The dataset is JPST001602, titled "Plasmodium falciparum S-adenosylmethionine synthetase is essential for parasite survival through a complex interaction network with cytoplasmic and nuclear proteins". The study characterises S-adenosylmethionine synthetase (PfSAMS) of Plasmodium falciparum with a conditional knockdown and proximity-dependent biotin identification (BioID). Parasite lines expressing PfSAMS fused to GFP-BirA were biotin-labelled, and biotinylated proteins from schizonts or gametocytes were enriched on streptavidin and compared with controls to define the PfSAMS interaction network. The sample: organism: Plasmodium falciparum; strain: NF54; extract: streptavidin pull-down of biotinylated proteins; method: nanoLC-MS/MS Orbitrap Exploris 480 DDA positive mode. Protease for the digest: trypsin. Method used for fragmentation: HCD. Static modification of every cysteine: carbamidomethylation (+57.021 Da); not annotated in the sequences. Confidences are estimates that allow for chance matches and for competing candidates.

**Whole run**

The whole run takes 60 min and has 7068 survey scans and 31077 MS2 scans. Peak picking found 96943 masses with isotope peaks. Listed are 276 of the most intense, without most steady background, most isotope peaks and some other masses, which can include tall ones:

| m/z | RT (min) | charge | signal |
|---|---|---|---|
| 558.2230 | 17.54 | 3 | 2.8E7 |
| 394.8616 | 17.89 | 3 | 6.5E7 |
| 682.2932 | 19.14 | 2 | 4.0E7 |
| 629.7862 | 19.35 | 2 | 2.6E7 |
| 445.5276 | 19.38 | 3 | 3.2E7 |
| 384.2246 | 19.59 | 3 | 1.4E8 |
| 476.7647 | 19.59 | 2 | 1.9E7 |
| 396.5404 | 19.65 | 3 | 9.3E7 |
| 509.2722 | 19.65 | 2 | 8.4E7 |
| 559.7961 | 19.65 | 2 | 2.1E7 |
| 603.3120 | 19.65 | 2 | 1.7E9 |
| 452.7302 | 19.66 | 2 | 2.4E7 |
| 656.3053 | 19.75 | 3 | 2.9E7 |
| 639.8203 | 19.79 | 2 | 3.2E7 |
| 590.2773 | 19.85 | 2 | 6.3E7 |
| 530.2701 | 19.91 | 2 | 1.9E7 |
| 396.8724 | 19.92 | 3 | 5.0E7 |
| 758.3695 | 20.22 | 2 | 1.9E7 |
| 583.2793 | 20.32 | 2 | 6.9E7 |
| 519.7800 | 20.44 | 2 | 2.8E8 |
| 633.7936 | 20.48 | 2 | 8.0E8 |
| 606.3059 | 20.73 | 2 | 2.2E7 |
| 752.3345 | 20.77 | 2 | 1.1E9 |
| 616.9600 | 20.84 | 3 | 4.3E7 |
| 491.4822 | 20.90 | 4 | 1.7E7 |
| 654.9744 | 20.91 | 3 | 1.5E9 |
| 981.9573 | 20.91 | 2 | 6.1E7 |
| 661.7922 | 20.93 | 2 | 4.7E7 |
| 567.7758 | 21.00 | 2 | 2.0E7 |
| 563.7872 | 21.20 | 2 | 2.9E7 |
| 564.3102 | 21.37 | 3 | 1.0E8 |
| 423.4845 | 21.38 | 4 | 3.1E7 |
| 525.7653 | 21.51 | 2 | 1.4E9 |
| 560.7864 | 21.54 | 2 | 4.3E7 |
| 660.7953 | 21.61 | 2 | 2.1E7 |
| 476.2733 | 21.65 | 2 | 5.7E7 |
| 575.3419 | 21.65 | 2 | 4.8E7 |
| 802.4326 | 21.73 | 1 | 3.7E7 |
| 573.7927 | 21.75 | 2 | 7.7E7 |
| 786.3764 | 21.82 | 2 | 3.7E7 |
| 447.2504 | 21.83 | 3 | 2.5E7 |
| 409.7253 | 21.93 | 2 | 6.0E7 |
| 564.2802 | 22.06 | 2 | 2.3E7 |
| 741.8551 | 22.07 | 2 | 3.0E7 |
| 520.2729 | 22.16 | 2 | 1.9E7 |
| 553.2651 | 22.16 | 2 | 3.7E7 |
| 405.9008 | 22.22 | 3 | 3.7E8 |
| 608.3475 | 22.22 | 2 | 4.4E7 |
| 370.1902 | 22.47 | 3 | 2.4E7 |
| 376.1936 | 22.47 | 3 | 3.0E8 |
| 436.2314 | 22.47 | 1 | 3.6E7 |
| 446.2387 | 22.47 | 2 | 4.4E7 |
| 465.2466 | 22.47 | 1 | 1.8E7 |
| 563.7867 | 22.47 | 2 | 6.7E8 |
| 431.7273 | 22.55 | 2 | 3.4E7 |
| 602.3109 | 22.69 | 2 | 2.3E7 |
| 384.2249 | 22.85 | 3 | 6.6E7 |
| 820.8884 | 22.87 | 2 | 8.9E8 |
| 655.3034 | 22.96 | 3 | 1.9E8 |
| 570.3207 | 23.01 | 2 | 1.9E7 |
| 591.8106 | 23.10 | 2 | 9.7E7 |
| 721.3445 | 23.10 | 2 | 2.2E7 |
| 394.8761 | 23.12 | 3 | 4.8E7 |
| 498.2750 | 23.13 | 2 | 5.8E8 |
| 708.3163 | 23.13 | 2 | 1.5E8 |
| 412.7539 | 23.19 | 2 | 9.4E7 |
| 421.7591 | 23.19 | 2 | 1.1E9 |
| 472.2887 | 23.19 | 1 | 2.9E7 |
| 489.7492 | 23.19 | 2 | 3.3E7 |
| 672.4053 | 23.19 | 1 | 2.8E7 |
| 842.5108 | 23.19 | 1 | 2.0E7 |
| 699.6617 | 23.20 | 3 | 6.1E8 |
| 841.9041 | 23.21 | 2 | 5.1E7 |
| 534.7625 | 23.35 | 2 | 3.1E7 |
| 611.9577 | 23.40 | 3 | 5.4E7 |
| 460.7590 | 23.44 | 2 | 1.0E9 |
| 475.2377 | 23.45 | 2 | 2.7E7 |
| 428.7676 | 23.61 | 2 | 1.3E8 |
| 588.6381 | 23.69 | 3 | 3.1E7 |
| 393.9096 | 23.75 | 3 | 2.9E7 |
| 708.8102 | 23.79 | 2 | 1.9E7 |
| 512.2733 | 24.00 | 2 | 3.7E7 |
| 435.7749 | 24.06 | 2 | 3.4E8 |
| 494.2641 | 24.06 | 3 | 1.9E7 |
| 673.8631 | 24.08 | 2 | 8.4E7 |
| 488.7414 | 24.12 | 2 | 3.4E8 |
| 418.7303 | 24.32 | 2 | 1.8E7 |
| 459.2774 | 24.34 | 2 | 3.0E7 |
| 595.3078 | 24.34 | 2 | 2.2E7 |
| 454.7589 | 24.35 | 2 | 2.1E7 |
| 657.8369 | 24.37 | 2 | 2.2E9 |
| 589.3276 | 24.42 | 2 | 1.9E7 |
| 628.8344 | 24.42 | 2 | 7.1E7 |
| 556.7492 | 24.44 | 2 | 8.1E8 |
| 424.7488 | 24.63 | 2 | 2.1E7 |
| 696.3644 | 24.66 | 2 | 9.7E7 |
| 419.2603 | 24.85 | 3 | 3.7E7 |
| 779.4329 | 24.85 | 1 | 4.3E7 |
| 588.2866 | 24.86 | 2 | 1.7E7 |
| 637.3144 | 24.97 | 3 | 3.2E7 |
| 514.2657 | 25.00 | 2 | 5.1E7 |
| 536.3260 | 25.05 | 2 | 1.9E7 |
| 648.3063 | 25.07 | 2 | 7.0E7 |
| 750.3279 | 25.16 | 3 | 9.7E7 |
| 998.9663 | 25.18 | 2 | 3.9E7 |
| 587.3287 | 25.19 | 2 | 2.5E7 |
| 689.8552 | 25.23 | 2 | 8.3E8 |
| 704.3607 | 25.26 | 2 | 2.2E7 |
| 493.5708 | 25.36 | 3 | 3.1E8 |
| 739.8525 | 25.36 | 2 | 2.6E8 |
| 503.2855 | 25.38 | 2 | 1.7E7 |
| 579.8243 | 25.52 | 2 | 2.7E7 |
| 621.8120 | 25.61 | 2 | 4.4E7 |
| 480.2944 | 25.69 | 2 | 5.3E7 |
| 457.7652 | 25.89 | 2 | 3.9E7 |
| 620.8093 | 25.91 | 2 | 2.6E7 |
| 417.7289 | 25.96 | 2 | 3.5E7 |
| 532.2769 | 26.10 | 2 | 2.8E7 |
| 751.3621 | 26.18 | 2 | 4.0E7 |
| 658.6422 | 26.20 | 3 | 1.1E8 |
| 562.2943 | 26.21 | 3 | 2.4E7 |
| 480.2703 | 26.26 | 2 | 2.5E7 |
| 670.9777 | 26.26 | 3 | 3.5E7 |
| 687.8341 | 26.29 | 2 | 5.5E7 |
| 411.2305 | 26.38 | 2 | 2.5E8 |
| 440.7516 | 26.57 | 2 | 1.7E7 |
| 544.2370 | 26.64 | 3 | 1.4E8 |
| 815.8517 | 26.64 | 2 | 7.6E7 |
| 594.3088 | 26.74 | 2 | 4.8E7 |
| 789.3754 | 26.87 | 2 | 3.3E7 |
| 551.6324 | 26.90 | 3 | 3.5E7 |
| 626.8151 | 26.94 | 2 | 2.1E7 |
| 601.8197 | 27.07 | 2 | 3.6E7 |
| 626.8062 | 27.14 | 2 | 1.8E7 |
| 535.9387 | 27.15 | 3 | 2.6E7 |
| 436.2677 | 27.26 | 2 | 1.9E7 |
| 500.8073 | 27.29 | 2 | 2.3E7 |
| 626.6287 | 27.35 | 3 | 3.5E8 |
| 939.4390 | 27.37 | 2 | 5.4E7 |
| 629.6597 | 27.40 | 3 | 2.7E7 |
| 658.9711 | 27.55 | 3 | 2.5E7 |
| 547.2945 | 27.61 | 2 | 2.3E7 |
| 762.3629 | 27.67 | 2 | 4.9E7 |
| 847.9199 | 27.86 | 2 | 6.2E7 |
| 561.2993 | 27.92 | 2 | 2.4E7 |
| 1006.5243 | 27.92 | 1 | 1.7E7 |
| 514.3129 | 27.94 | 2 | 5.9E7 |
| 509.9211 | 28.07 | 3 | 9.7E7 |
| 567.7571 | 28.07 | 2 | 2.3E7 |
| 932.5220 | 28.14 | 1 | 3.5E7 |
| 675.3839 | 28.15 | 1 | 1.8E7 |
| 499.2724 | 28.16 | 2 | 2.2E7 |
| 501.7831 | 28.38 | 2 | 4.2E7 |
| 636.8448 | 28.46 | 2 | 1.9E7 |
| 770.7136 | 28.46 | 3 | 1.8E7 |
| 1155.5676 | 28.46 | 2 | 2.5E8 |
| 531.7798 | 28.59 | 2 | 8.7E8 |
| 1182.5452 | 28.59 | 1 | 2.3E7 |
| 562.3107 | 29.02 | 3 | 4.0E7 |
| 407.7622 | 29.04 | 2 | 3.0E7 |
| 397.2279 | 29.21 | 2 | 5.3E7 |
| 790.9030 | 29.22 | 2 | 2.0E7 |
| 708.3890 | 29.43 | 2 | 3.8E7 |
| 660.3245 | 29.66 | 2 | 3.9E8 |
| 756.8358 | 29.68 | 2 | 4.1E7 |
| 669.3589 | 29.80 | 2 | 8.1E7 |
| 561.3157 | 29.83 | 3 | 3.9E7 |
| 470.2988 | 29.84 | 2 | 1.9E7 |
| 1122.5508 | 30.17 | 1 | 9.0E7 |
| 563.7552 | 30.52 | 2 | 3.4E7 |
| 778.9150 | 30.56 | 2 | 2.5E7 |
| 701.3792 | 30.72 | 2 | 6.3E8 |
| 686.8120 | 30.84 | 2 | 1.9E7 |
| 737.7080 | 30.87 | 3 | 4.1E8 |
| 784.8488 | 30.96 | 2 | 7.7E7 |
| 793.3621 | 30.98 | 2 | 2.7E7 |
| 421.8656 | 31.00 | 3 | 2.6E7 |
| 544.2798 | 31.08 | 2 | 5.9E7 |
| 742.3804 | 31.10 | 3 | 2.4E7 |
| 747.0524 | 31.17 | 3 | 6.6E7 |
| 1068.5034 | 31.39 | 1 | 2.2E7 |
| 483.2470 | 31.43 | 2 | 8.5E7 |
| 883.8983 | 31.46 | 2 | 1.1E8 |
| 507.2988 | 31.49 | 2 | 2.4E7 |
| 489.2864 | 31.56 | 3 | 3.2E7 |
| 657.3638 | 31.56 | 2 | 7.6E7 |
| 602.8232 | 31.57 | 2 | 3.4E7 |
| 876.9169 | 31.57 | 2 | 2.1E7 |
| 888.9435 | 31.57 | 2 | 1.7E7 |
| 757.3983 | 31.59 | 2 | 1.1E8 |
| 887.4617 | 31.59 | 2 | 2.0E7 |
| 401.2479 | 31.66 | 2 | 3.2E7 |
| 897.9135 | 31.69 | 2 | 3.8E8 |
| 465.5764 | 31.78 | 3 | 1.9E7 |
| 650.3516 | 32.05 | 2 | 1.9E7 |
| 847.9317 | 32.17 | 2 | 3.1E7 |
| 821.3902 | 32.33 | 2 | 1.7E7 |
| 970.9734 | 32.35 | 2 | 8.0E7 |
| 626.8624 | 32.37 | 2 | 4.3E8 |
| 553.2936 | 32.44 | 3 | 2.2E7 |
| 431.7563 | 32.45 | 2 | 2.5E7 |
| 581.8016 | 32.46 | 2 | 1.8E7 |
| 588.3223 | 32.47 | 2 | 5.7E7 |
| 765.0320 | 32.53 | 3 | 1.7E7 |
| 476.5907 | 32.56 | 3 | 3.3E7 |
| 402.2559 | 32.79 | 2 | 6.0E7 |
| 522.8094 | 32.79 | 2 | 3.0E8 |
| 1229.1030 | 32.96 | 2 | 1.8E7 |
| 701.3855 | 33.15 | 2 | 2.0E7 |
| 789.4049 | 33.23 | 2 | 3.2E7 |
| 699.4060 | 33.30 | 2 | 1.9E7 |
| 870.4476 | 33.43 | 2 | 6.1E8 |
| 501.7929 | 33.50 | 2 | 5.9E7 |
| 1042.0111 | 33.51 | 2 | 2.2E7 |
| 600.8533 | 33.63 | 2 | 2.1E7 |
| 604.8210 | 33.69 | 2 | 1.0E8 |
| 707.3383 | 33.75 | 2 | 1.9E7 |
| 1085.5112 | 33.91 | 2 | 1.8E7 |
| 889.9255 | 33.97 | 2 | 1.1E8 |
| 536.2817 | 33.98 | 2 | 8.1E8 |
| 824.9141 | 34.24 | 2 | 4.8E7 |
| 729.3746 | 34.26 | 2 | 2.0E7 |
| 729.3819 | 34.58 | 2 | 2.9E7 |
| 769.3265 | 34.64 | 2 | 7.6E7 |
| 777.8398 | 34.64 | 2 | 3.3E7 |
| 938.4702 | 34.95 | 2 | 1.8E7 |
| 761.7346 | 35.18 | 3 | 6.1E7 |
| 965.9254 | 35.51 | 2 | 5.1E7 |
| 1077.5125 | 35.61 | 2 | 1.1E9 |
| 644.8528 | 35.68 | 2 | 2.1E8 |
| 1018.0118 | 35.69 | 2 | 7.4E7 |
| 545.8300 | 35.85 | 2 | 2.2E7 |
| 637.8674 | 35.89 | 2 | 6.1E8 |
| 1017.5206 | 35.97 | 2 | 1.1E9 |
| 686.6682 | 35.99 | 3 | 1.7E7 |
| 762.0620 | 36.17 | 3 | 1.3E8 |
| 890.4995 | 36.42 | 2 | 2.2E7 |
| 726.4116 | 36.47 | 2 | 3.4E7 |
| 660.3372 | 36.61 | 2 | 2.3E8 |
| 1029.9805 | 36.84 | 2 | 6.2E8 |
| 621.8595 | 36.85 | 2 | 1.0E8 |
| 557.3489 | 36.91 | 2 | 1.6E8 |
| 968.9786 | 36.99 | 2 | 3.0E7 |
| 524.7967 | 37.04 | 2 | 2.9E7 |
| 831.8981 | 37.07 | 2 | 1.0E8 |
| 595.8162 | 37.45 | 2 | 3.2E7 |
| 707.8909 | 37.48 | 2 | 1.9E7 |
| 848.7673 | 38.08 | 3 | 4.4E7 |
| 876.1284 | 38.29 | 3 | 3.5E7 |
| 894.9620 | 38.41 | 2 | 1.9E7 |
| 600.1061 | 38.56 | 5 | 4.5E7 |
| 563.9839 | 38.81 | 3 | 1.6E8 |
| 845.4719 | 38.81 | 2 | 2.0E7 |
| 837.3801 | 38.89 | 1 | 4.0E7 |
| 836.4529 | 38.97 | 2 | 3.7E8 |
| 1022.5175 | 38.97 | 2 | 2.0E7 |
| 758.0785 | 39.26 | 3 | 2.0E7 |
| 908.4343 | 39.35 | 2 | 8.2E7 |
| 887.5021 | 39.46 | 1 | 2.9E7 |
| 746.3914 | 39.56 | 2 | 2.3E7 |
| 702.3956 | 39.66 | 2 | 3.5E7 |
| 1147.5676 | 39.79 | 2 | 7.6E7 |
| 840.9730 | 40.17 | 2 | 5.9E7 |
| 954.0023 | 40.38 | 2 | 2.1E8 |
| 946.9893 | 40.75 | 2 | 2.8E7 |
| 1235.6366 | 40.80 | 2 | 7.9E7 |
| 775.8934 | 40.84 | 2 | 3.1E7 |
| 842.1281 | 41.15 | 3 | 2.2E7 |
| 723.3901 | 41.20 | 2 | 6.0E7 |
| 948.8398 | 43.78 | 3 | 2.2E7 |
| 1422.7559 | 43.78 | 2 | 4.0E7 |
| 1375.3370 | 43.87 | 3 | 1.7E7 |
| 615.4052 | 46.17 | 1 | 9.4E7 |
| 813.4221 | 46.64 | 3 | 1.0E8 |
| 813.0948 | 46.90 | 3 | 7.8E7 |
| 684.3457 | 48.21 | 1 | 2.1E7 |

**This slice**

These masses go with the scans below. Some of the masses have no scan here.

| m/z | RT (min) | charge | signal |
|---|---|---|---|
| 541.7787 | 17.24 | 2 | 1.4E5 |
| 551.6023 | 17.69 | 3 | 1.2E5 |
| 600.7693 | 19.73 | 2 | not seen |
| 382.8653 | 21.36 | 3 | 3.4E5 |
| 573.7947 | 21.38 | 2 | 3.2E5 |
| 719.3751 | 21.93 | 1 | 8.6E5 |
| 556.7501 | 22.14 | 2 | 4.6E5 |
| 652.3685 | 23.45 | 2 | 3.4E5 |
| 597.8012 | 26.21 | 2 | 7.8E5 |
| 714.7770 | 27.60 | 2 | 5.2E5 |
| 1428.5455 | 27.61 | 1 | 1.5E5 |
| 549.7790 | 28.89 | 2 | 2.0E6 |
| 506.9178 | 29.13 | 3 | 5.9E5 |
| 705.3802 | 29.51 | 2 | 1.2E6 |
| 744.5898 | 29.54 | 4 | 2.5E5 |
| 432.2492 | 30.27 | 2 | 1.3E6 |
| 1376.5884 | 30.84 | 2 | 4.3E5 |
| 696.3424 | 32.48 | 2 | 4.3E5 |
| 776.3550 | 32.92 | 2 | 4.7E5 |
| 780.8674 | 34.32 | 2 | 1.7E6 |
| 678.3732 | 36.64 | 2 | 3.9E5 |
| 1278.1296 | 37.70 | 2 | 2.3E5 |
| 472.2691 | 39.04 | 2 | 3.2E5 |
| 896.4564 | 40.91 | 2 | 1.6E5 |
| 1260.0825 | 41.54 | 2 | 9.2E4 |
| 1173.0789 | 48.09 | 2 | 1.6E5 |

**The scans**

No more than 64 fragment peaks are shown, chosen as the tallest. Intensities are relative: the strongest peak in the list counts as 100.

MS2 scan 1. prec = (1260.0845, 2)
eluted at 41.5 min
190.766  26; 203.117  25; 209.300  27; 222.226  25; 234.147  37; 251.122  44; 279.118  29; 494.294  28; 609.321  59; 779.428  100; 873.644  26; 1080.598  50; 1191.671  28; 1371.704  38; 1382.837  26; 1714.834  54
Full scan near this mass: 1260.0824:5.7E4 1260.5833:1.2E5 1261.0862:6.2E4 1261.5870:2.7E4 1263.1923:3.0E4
Candidate sequences: {"FMYDTFDNNYQSTIGIDFLSK": 0.90}
Explained peaks: y7 = 779.43, y5 = 609.32, y15 = 1714.83, y10 = 1080.60, a2 = 251.12, y12 = 1371.70, y2 = 234.15, b2 = 279.12, y4 = 494.29

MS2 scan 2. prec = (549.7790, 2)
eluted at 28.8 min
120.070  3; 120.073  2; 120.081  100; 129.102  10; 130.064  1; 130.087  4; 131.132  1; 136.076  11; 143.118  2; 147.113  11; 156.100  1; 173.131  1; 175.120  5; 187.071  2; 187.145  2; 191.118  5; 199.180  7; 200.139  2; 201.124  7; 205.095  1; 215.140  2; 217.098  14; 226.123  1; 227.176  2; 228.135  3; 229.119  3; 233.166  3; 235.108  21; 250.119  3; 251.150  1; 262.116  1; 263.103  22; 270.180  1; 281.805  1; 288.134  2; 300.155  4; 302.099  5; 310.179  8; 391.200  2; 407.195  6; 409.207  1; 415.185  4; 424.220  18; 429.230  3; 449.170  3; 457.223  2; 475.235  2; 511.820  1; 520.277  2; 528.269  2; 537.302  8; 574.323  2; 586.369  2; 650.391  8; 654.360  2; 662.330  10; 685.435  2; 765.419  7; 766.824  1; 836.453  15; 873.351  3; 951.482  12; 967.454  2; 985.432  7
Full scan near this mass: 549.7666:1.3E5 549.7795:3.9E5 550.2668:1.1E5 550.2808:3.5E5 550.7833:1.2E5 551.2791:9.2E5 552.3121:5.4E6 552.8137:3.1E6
Candidate sequences: {"FDADLINYK": 0.99}
Explained peaks: immonium F = 120.08, b2 = 263.10, a2 = 235.11, y3 = 424.22, y7 = 836.45, y8 = 951.48, y1 = 147.11, immonium Y = 136.08, y1-H2O = 129.10, y4 = 537.30, y5 = 650.39, y2 = 310.18, DL-CO internal = 201.12, LI-CO internal = 199.18, y6 = 765.42, y3-NH3 = 407.20, DAD internal = 302.10, y1-NH3 = 130.09, ADL internal = 300.16, DADL internal = 415.19, DL internal = 229.12, IN internal = 228.14, b4 = 449.17, DA internal = 187.07, LI internal = 227.18, y4-NH3 = 520.28, IN-CO internal = 200.14, INY internal = 391.20

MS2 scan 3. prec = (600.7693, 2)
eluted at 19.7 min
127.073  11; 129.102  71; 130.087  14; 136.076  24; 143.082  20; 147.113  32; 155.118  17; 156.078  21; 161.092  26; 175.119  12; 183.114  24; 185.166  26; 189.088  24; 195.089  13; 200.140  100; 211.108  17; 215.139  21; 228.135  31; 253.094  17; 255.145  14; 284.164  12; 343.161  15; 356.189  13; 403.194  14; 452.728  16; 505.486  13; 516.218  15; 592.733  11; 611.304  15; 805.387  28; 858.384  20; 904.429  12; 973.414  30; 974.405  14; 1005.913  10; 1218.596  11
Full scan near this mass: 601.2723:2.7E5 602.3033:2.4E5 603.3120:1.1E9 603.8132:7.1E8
Candidate sequences: {"NLDVNECTVH": 0.99}
Explained peaks: a2 = 200.14, b2 = 228.14, y8 = 973.41, y1 = 156.08, y7 = 858.38, b2-NH3 = 211.11, b3 = 343.16, y4 = 516.22, y2 = 255.15, y3 = 356.19

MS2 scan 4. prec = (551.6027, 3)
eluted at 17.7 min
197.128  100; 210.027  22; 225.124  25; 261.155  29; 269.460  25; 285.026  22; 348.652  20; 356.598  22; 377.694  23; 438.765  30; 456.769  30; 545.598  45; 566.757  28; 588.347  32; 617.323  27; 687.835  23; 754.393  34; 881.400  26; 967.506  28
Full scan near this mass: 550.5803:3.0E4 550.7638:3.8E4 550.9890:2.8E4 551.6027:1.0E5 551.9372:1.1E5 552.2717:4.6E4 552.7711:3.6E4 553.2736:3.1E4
Candidate sequences: {"QLEGEENVHNIENK": 0.90}
Explained peaks: precursor-H2O+++ = 545.60, y6 = 754.39, y2 = 261.16, y8 = 967.51, b10-H2O++ = 566.76, y5 = 617.32, b8-H2O = 881.40, b2-NH3 = 225.12, y6++ = 377.69

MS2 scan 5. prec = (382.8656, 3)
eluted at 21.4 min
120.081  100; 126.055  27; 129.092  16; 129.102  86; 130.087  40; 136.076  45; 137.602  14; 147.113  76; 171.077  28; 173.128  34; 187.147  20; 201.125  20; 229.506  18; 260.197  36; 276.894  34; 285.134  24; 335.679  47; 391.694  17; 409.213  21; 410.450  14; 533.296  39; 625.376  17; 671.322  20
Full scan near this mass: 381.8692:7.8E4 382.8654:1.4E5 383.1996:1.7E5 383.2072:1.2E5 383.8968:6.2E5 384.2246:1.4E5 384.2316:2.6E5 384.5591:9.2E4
Candidate sequences: {"ESIFHGSEIK": 0.99}
Explained peaks: immonium F = 120.08, y1-H2O = 129.10, y1 = 147.11, y6++ = 335.68, y1-NH3 = 130.09, y5 = 533.30, y2 = 260.20, SI-CO internal = 173.13, FH internal = 285.13, y7++ = 409.21, b6 = 671.32, SI internal = 201.13

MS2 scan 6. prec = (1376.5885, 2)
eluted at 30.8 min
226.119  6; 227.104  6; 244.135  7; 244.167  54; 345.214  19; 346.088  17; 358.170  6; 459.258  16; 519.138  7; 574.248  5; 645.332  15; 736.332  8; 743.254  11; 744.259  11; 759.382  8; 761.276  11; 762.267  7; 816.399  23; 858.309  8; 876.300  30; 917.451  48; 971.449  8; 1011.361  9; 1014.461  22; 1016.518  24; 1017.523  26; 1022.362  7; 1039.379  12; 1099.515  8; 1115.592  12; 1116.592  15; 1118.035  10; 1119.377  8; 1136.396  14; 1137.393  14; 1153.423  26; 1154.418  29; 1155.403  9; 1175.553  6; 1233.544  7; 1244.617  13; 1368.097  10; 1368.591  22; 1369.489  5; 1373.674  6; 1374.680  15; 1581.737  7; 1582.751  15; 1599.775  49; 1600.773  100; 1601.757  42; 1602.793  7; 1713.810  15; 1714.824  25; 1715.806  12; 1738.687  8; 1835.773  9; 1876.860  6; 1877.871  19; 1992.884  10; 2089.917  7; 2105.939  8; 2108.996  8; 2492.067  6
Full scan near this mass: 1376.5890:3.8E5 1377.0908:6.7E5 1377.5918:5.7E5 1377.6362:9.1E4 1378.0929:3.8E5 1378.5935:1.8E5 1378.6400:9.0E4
Candidate sequences: {"(ac)-MDDDKNDYNPEEEVVTGNWNTPK": 0.99}
Explained peaks: y2 = 244.17, y14 = 1599.78, y8 = 917.45, b7 = 876.30, b9 M+1 = 1154.42, b9 = 1153.42, y9 M+1 = 1017.52, y15 M+1 = 1714.82, y9 = 1016.52, y7 = 816.40, precursor-NH3++ M+1 = 1368.59, y3 = 345.21, DDD internal = 346.09, y4 = 459.26, y15 = 1713.81, y10 M+1 = 1116.59, y5 = 645.33, y14-NH3 = 1582.75, b9-NH3 M+1 = 1137.39, b9-NH3 = 1136.40, y11 = 1244.62, b8 = 1039.38, y10 = 1115.59, b6 = 761.28, b6-NH3 = 744.26, b6-H2O = 743.25, precursor-NH3++ = 1368.10, b7-H2O = 858.31, y6 = 759.38, y18 = 2105.94, b4 = 519.14, y14-H2O = 1581.74, y12 = 1373.67, PE internal = 227.10, y16 = 1876.86, DKN internal = 358.17

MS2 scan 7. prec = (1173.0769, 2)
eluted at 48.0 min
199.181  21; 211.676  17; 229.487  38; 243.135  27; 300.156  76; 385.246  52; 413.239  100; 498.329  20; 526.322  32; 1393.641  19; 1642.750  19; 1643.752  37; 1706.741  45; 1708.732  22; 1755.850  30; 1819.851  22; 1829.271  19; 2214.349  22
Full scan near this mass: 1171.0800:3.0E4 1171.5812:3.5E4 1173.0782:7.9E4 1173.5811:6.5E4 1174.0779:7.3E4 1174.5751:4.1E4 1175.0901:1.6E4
Candidate sequences: {"IEGIILGFDEYMNM(ox)VLDQTK": 0.50, "IEGIILGFDEYM(ox)NMVLDQTK": 0.40}
Explained peaks under the best match: b4 = 413.24, b3 = 300.16, a4 = 385.25, y14 = 1706.74, b14 M+1 = 1643.75, b5 = 526.32, b2 = 243.14, y15 = 1819.85, a5 = 498.33, b14 = 1642.75

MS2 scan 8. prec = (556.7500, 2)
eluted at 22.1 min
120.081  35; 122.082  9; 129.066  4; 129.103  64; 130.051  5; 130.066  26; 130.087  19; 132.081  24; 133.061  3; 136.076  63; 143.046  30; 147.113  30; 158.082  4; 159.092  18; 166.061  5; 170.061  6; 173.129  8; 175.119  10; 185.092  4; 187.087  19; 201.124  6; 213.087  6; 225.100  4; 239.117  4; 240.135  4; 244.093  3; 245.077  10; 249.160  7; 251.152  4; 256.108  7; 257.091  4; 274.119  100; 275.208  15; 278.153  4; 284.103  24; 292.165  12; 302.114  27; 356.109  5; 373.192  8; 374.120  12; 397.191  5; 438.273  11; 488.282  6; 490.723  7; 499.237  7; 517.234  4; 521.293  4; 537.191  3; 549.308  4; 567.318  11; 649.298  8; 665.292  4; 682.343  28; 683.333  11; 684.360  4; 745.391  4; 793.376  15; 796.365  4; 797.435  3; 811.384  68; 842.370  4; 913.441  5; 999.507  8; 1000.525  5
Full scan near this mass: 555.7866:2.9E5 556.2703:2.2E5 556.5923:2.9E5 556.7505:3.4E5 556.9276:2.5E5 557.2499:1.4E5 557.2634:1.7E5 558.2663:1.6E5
Candidate sequences: {"DWEDEYKK": 0.99}
Explained peaks: a2 = 274.12, y6 = 811.38, y1-H2O = 129.10, immonium Y = 136.08, y1 = 147.11, y5 = 682.34, b2 = 302.11, b2-H2O = 284.10, y1-NH3 = 130.09, immonium W = 159.09, y2 = 275.21, y6-H2O = 793.38, YK internal = 292.17, EDE internal = 374.12, y3 = 438.27, y4 = 567.32, ED internal = 245.08, y7++ = 499.24, y7-NH3++ = 490.72, EDE-H2O internal = 356.11, y6-H2O++ = 397.19, y4-H2O = 549.31

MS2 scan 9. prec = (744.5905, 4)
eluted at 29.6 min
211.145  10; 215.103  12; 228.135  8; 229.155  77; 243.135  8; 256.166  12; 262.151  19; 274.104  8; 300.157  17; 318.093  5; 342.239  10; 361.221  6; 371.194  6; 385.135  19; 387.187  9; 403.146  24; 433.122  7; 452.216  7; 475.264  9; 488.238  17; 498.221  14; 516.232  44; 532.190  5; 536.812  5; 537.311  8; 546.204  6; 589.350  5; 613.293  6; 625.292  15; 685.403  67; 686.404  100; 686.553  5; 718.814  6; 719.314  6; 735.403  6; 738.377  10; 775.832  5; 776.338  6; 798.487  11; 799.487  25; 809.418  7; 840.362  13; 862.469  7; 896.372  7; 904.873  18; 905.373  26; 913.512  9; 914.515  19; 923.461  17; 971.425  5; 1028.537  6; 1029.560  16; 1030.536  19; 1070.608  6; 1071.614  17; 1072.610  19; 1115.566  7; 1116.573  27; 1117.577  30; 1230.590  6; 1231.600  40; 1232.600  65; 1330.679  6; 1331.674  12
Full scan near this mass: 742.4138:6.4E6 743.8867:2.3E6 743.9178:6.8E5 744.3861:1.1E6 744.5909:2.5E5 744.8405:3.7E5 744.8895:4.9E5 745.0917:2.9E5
Candidate sequences: {"NIHEGGDVHTDFNNEEMINAISNYNK": 0.90}
Explained peaks: b16++ M+1 = 905.37, b16++ = 904.87, y8 = 923.46, y5 = 625.29, b15++ = 840.36, y6 = 738.38, b2 = 228.14, y7 = 809.42, b16-NH3++ = 896.37, b13++ M+1 = 719.31, b14++ M+1 = 776.34, b13++ = 718.81, b14++ = 775.83

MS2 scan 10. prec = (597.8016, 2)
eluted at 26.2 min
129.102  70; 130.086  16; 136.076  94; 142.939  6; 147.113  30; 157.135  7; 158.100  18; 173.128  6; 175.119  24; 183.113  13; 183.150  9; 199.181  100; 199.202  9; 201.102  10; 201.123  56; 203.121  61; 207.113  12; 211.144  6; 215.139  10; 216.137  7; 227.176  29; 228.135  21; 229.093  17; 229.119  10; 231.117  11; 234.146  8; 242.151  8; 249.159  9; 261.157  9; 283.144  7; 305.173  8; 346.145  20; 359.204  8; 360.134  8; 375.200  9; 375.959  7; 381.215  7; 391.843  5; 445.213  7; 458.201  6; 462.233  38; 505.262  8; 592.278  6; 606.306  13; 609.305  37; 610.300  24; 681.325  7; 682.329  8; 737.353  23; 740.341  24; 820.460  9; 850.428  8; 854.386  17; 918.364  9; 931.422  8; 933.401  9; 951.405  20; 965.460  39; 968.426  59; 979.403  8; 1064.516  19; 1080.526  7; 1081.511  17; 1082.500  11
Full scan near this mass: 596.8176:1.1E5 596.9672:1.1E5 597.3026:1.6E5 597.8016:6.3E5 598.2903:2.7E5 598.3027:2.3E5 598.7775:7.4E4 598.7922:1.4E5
Candidate sequences: {"ILNNMFSNNK": 0.99}
Explained peaks: a2 = 199.18, y1-H2O = 129.10, y8 = 968.43, y4 = 462.23, y5 = 609.31, y1 = 147.11, b2 = 227.18, y6 = 740.34, y8-NH3 = 951.41, y7 = 854.39, y9 = 1081.51, y1-NH3 = 130.09, y3 = 375.20, y2 = 261.16, NNM internal = 360.13, y5-NH3 = 592.28

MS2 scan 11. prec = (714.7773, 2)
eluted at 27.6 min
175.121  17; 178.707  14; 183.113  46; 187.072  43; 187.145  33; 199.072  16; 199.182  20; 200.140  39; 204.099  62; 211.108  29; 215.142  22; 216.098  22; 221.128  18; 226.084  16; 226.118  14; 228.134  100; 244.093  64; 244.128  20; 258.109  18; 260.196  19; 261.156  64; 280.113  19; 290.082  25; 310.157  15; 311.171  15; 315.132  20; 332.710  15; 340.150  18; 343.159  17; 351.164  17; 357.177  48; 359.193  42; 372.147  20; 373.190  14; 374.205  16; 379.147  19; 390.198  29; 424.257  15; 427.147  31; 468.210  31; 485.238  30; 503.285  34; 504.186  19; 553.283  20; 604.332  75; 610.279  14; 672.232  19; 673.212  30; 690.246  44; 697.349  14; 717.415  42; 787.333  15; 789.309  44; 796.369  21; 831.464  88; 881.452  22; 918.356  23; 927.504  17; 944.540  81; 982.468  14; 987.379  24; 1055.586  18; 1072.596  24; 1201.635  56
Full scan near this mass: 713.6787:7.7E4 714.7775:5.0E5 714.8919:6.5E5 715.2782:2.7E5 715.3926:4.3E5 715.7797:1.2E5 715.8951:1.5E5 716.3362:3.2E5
Candidate sequences: {"QDAEMDVECFAN": 0.99}
Explained peaks: b2 = 244.09, y2 = 204.10, b6 = 690.25, b7 = 789.31, y2-NH3 = 187.07, b4-NH3 = 427.15, b6-NH3 = 673.21, b8 = 918.36, a2 = 216.10, b3 = 315.13, CFA internal = 379.15, b6-H2O = 672.23, y3 = 351.16, b2-H2O = 226.08

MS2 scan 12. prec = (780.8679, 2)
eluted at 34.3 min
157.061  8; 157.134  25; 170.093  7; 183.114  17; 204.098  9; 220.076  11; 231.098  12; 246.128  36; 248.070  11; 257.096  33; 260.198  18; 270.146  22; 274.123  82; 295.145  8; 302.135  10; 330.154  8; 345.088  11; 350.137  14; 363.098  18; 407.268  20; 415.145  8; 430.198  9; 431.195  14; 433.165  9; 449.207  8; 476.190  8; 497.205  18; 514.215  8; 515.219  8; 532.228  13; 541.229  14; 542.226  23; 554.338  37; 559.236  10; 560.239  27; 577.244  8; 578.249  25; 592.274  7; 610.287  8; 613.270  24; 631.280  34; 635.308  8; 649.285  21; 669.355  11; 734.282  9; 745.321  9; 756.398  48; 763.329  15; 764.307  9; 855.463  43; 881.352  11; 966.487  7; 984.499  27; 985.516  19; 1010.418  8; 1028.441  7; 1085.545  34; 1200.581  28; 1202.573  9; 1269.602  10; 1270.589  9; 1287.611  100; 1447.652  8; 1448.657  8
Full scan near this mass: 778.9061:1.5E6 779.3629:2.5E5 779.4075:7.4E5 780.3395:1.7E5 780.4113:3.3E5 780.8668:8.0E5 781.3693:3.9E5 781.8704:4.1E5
Candidate sequences: {"LCSDTEVSDFFIK": 0.99}
Explained peaks: y11 = 1287.61, b2 = 274.12, y6 = 756.40, y7 = 855.46, y4 = 554.34, a2 = 246.13, y9 = 1085.55, y10 = 1200.58, y8 = 984.50, y3 = 407.27, y2 = 260.20, CSD internal = 363.10, SDFF internal = 497.21, SDF internal = 350.14, TE internal = 231.10, CSD-H2O internal = 345.09, y5 = 669.36, CS internal = 248.07, CS-CO internal = 220.08, VSD internal = 302.14, y11-H2O = 1269.60, y11-NH3 = 1270.59, y11-H2O++ = 635.31, b4 = 476.19, y12 M+1 = 1448.66, y12 = 1447.65, VSDF internal = 449.21, FF internal = 295.15, y8-H2O = 966.49, y10-NH3++ = 592.27

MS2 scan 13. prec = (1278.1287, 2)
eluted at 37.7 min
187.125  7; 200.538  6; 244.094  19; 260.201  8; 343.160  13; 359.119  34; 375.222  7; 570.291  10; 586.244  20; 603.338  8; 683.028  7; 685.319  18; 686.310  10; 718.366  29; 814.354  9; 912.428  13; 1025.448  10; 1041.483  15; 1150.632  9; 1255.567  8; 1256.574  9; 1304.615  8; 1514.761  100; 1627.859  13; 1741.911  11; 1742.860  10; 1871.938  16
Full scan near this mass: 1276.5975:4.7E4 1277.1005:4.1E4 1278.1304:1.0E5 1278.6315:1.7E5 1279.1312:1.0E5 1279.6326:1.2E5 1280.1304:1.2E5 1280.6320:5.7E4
Candidate sequences: {"NEDLNVENLPLEENTIDIDDIK": 0.99}
Explained peaks: y13 = 1514.76, b3 = 359.12, y6 = 718.37, b5 = 586.24, b2 = 244.09, b6 = 685.32, b9 = 1041.48, y14 = 1627.86, DLN internal = 343.16, y15 = 1741.91, b7 = 814.35, y11 = 1304.62, y2 = 260.20, y5 = 603.34, y3 = 375.22

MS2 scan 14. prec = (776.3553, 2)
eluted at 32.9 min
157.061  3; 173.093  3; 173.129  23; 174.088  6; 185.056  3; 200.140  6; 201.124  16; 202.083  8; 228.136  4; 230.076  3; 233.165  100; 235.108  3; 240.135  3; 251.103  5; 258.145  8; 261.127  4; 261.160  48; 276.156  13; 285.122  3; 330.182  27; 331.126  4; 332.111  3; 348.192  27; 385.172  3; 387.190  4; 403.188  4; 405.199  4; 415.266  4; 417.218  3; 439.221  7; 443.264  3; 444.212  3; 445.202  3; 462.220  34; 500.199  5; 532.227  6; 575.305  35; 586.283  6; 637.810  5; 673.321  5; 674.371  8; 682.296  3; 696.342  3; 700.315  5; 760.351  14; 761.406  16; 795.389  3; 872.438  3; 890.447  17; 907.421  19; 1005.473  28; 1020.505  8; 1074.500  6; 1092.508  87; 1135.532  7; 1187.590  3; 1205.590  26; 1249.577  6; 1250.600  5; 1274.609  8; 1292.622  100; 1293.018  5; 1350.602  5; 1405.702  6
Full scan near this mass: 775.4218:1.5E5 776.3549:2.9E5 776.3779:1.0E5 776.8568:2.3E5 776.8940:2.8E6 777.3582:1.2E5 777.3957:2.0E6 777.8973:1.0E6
Candidate sequences: {"NSTNDLFSSFYEK": 0.90}
Explained peaks: y7 = 907.42, y6 = 760.35, y2 = 276.16, b2 = 202.08, y2-H2O = 258.15, y8 = 1020.51, y3 = 439.22, y9 = 1135.53, y10 = 1249.58, a2 = 174.09, y4 = 586.28, y5 = 673.32, b3-H2O = 285.12, b2-NH3 = 185.06
Looks chimeric with: FLSLSDESVLGEEK, charge 2, m/z 776.89; its peaks: b2 = 261.16, b3 = 348.19, y3 = 405.20, y4 = 462.22, y5 = 575.31, y6 = 674.37, y7 = 761.41, y8 = 890.45, y9 = 1005.47, y10 = 1092.51, y11 = 1205.59, y12 = 1292.62, y13 = 1405.70

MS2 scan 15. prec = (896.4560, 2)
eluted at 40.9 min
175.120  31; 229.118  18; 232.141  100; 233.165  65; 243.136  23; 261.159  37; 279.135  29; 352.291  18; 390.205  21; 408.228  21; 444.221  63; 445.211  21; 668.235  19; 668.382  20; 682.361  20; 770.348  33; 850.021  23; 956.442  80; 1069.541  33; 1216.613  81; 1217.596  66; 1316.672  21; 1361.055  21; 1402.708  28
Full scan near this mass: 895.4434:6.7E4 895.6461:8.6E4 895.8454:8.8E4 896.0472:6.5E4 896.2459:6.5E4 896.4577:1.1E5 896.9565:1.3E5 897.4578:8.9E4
Candidate sequences: {"FIESVFLSVYYPN(deam)GR": 0.99}
Explained peaks: y2 = 232.14, y10 = 1216.61, y8 = 956.44, a2 = 233.17, y4 = 444.22, b2 = 261.16, y6 = 770.35, y9 = 1069.54, y1 = 175.12, y12 = 1402.71, IE internal = 243.14, b3 = 390.21

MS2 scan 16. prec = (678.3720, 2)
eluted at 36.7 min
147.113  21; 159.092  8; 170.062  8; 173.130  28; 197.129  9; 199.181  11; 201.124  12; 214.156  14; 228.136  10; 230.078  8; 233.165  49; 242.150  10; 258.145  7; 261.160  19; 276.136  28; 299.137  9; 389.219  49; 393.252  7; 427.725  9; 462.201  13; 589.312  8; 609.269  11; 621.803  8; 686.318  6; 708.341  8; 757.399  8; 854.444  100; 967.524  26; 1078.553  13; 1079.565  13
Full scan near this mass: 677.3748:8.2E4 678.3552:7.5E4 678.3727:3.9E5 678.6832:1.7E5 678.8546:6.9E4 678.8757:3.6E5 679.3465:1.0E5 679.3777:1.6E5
Candidate sequences: {"IFQLPSNYFVK": 0.99}
Explained peaks: y7 = 854.44, b3 = 389.22, a2 = 233.17, FQ internal = 276.14, y8 = 967.52, y1 = 147.11, b2 = 261.16, QL-CO internal = 214.16, y9-NH3 M+1 = 1079.57, y9-NH3 = 1078.55, PSNY internal = 462.20, PSNYF internal = 609.27, QL internal = 242.15, PSN internal = 299.14, y7++ = 427.73, PSNYFV internal = 708.34, y3 = 393.25

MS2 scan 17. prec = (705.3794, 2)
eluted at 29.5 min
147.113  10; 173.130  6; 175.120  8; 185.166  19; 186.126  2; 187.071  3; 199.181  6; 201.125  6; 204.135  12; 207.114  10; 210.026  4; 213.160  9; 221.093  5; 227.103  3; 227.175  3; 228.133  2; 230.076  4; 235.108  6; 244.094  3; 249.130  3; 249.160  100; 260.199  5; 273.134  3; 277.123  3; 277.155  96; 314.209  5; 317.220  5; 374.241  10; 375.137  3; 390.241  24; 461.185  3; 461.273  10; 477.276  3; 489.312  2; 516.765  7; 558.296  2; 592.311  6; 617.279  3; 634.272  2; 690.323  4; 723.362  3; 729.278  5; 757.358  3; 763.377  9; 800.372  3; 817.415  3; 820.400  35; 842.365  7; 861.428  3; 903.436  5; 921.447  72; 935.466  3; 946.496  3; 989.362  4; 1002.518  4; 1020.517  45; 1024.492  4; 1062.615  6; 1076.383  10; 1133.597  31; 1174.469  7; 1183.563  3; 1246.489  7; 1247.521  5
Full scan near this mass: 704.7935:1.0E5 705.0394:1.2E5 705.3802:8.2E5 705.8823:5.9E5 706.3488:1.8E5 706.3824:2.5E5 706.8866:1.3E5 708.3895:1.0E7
Candidate sequences: {"YIIVTGGNMSGLGK": 0.99}
Explained peaks: a2 = 249.16, b2 = 277.16, y10 = 921.45, y11 = 1020.52, y9 = 820.40, y12 = 1133.60, b3 = 390.24, IV-CO internal = 185.17, y2 = 204.14, y1 = 147.11, y4 = 374.24, y5 = 461.27, y8 = 763.38, IV internal = 213.16, y6 = 592.31, VT internal = 201.13, II-CO internal = 199.18, VT-CO internal = 173.13, IVT internal = 314.21, y3 = 317.22, y10-H2O = 903.44, II internal = 227.18, y2-H2O = 186.13, b4 = 489.31, y12-H2O++ = 558.30, GLG internal = 228.13

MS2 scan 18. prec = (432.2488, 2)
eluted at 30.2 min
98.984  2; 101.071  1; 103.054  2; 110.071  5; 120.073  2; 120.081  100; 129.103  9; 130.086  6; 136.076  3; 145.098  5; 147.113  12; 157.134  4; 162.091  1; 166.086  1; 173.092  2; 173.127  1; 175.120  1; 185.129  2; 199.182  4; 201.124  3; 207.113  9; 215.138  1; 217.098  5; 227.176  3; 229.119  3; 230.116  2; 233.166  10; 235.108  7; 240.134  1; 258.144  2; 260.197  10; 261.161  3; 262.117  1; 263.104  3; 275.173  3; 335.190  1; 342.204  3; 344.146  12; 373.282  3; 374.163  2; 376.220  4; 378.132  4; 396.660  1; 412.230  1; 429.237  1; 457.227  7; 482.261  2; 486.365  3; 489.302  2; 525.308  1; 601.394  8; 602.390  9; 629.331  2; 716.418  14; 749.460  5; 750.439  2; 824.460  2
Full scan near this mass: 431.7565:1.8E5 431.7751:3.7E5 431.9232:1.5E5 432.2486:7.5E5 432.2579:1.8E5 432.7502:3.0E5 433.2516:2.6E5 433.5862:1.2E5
Candidate sequences: {"FDDLLIK": 0.98}
Explained peaks: immonium F = 120.08, y6 = 716.42, y1 = 147.11, DDL internal = 344.15, y2 = 260.20, y1-H2O = 129.10, y5 = 601.39, a2 = 235.11, DDLL internal = 457.23, y1-NH3 = 130.09, LL-CO internal = 199.18, b3 = 378.13, DLL internal = 342.20, DL internal = 229.12, b2 = 263.10, y3 = 373.28, LL internal = 227.18, y4 = 486.37, DL-CO internal = 201.12

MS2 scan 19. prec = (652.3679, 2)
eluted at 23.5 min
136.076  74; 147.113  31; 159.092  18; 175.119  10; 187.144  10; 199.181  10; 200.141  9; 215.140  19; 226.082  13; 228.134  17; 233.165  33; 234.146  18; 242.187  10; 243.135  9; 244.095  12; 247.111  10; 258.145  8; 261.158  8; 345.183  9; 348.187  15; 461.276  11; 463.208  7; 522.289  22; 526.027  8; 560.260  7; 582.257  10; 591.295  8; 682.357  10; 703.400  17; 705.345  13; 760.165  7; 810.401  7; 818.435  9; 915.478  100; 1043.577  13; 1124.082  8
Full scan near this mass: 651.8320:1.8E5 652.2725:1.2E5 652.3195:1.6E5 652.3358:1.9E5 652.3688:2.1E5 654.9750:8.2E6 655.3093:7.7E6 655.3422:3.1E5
Candidate sequences: {"FLKPINVEESK": 0.99}
Explained peaks: y8 = 915.48, a2 = 233.17, y1 = 147.11, y9++ = 522.29, y2 = 234.15, IN internal = 228.13, y6 = 705.35, y9 = 1043.58, LK internal = 242.19, y3-H2O = 345.18, IN-CO internal = 200.14, y7 = 818.44, b2 = 261.16, y5 = 591.30

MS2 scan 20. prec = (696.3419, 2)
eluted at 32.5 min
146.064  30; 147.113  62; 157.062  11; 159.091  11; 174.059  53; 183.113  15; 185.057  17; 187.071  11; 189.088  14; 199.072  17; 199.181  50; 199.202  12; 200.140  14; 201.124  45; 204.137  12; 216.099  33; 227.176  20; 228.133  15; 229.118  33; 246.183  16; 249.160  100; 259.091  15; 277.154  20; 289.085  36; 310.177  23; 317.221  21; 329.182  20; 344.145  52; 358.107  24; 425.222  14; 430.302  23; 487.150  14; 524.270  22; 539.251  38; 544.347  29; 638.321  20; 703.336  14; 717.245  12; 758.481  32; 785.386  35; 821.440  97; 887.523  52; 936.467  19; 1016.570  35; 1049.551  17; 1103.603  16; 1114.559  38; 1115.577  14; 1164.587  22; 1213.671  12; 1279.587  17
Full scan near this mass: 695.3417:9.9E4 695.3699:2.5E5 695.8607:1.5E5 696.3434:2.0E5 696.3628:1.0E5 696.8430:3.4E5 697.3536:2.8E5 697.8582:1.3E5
Candidate sequences: {"(ac)-MDSEETINLAVK": 0.99}
Explained peaks: y1 = 147.11, b1 = 174.06, y8 = 887.52, b2 = 289.09, y9 = 1016.57, y7 = 758.48, a1 = 146.06, y5 = 544.35, b3-H2O = 358.11, y4 = 430.30, y3 = 317.22, TIN internal = 329.18, y10 = 1103.60, y2 = 246.18, b4-H2O = 487.15, b6-H2O = 717.25
Looks chimeric with: IDDLDPSIFETK, charge 2, m/z 696.85; its peaks: b2 = 229.12, b3 = 344.15, y4 = 524.27, y7 = 821.44, y8 = 936.47, y9 = 1049.55, y10 = 1164.59

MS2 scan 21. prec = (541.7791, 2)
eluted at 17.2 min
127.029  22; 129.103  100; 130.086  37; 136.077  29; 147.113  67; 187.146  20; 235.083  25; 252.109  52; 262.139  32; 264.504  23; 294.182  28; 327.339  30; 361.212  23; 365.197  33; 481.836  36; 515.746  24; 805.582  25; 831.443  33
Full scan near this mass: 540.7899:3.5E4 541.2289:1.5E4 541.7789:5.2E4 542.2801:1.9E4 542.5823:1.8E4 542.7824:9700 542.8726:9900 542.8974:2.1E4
Candidate sequences: {"NHLEEVVDK": 0.99}
Explained peaks: y1-H2O = 129.10, y1 = 147.11, b2 = 252.11, y1-NH3 = 130.09, b3 = 365.20, y7 = 831.44, y2 = 262.14, b2-NH3 = 235.08, y3 = 361.21

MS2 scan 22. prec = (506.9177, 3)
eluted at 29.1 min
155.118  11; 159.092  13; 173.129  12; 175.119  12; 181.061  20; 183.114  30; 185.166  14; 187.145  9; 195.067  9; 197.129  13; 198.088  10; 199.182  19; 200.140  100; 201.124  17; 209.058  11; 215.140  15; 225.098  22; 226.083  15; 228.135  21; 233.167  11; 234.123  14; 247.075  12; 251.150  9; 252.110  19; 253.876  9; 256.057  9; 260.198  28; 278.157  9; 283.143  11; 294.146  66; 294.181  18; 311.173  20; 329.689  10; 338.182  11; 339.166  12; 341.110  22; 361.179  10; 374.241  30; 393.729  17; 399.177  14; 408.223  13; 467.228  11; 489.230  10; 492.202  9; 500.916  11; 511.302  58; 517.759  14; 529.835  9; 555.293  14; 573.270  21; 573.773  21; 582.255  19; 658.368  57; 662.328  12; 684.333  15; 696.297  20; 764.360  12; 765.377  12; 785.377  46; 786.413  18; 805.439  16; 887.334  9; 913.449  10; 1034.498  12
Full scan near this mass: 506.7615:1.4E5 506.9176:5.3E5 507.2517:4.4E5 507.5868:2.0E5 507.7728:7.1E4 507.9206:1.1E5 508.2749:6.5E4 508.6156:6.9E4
Candidate sequences: {"QNIEDNFFHNIK": 0.99}
Explained peaks: y4 = 511.30, y5 = 658.37, y3 = 374.24, y2 = 260.20, b2-H2O = 225.10, y9-NH3++ = 573.77, y9-H2O++ = 573.27, b6-H2O = 696.30, b5-H2O = 582.26, y6 = 805.44, b2-NH3 = 226.08, FHN internal = 399.18, y8++ = 517.76, b3-NH3 = 339.17, y8 = 1034.50, b3-H2O = 338.18, precursor-H2O+++ = 500.92, b4-H2O = 467.23, y5++ = 329.69

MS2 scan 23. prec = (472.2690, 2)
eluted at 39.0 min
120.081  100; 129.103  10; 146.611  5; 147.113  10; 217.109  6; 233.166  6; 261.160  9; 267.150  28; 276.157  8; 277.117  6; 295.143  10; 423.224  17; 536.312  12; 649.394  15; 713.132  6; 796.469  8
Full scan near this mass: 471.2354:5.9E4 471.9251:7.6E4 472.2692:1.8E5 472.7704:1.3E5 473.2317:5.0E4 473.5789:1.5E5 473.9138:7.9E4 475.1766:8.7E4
Candidate sequences: {"FFILFEK": 0.98}
Explained peaks: immonium F = 120.08, a2 = 267.15, y3 = 423.22, y5 = 649.39, y4 = 536.31, y1-H2O = 129.10, b2 = 295.14, y1 = 147.11, FI internal = 261.16, y6 = 796.47, y2 = 276.16, FE internal = 277.12, FI-CO internal = 233.17

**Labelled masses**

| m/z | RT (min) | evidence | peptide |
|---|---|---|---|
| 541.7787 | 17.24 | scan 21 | NHLEEVVDK |
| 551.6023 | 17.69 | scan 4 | QLEGEENVHNIENK |
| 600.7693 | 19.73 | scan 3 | NLDVNECTVH |
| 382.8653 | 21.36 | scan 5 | ESIFHGSEIK |
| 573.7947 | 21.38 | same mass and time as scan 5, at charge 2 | ESIFHGSEIK |
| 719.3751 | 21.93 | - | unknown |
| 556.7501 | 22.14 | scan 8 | DWEDEYKK |
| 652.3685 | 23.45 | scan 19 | FLKPINVEESK |
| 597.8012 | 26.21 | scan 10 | ILNNMFSNNK |
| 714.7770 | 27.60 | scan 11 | QDAEMDVECFAN |
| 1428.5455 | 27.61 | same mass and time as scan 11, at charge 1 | QDAEMDVECFAN |
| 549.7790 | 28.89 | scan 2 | FDADLINYK |
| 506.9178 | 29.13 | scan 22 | QNIEDNFFHNIK |
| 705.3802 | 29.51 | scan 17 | YIIVTGGNMSGLGK |
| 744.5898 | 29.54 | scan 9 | NIHEGGDVHTDFNNEEMINAISNYNK |
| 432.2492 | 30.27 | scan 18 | FDDLLIK |
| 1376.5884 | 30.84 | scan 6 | (ac)-MDDDKNDYNPEEEVVTGNWNTPK |
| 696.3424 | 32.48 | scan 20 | (ac)-MDSEETINLAVK |
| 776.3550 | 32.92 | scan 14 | NSTNDLFSSFYEK |
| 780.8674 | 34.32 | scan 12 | LCSDTEVSDFFIK |
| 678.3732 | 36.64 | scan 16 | IFQLPSNYFVK |
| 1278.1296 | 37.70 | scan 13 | NEDLNVENLPLEENTIDIDDIK |
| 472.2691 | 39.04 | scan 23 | FFILFEK |
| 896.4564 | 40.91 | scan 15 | FIESVFLSVYYPN(deam)GR |
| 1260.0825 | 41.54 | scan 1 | FMYDTFDNNYQSTIGIDFLSK |
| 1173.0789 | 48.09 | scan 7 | IEGIILGFDEYMNM(ox)VLDQTK (site uncertain) |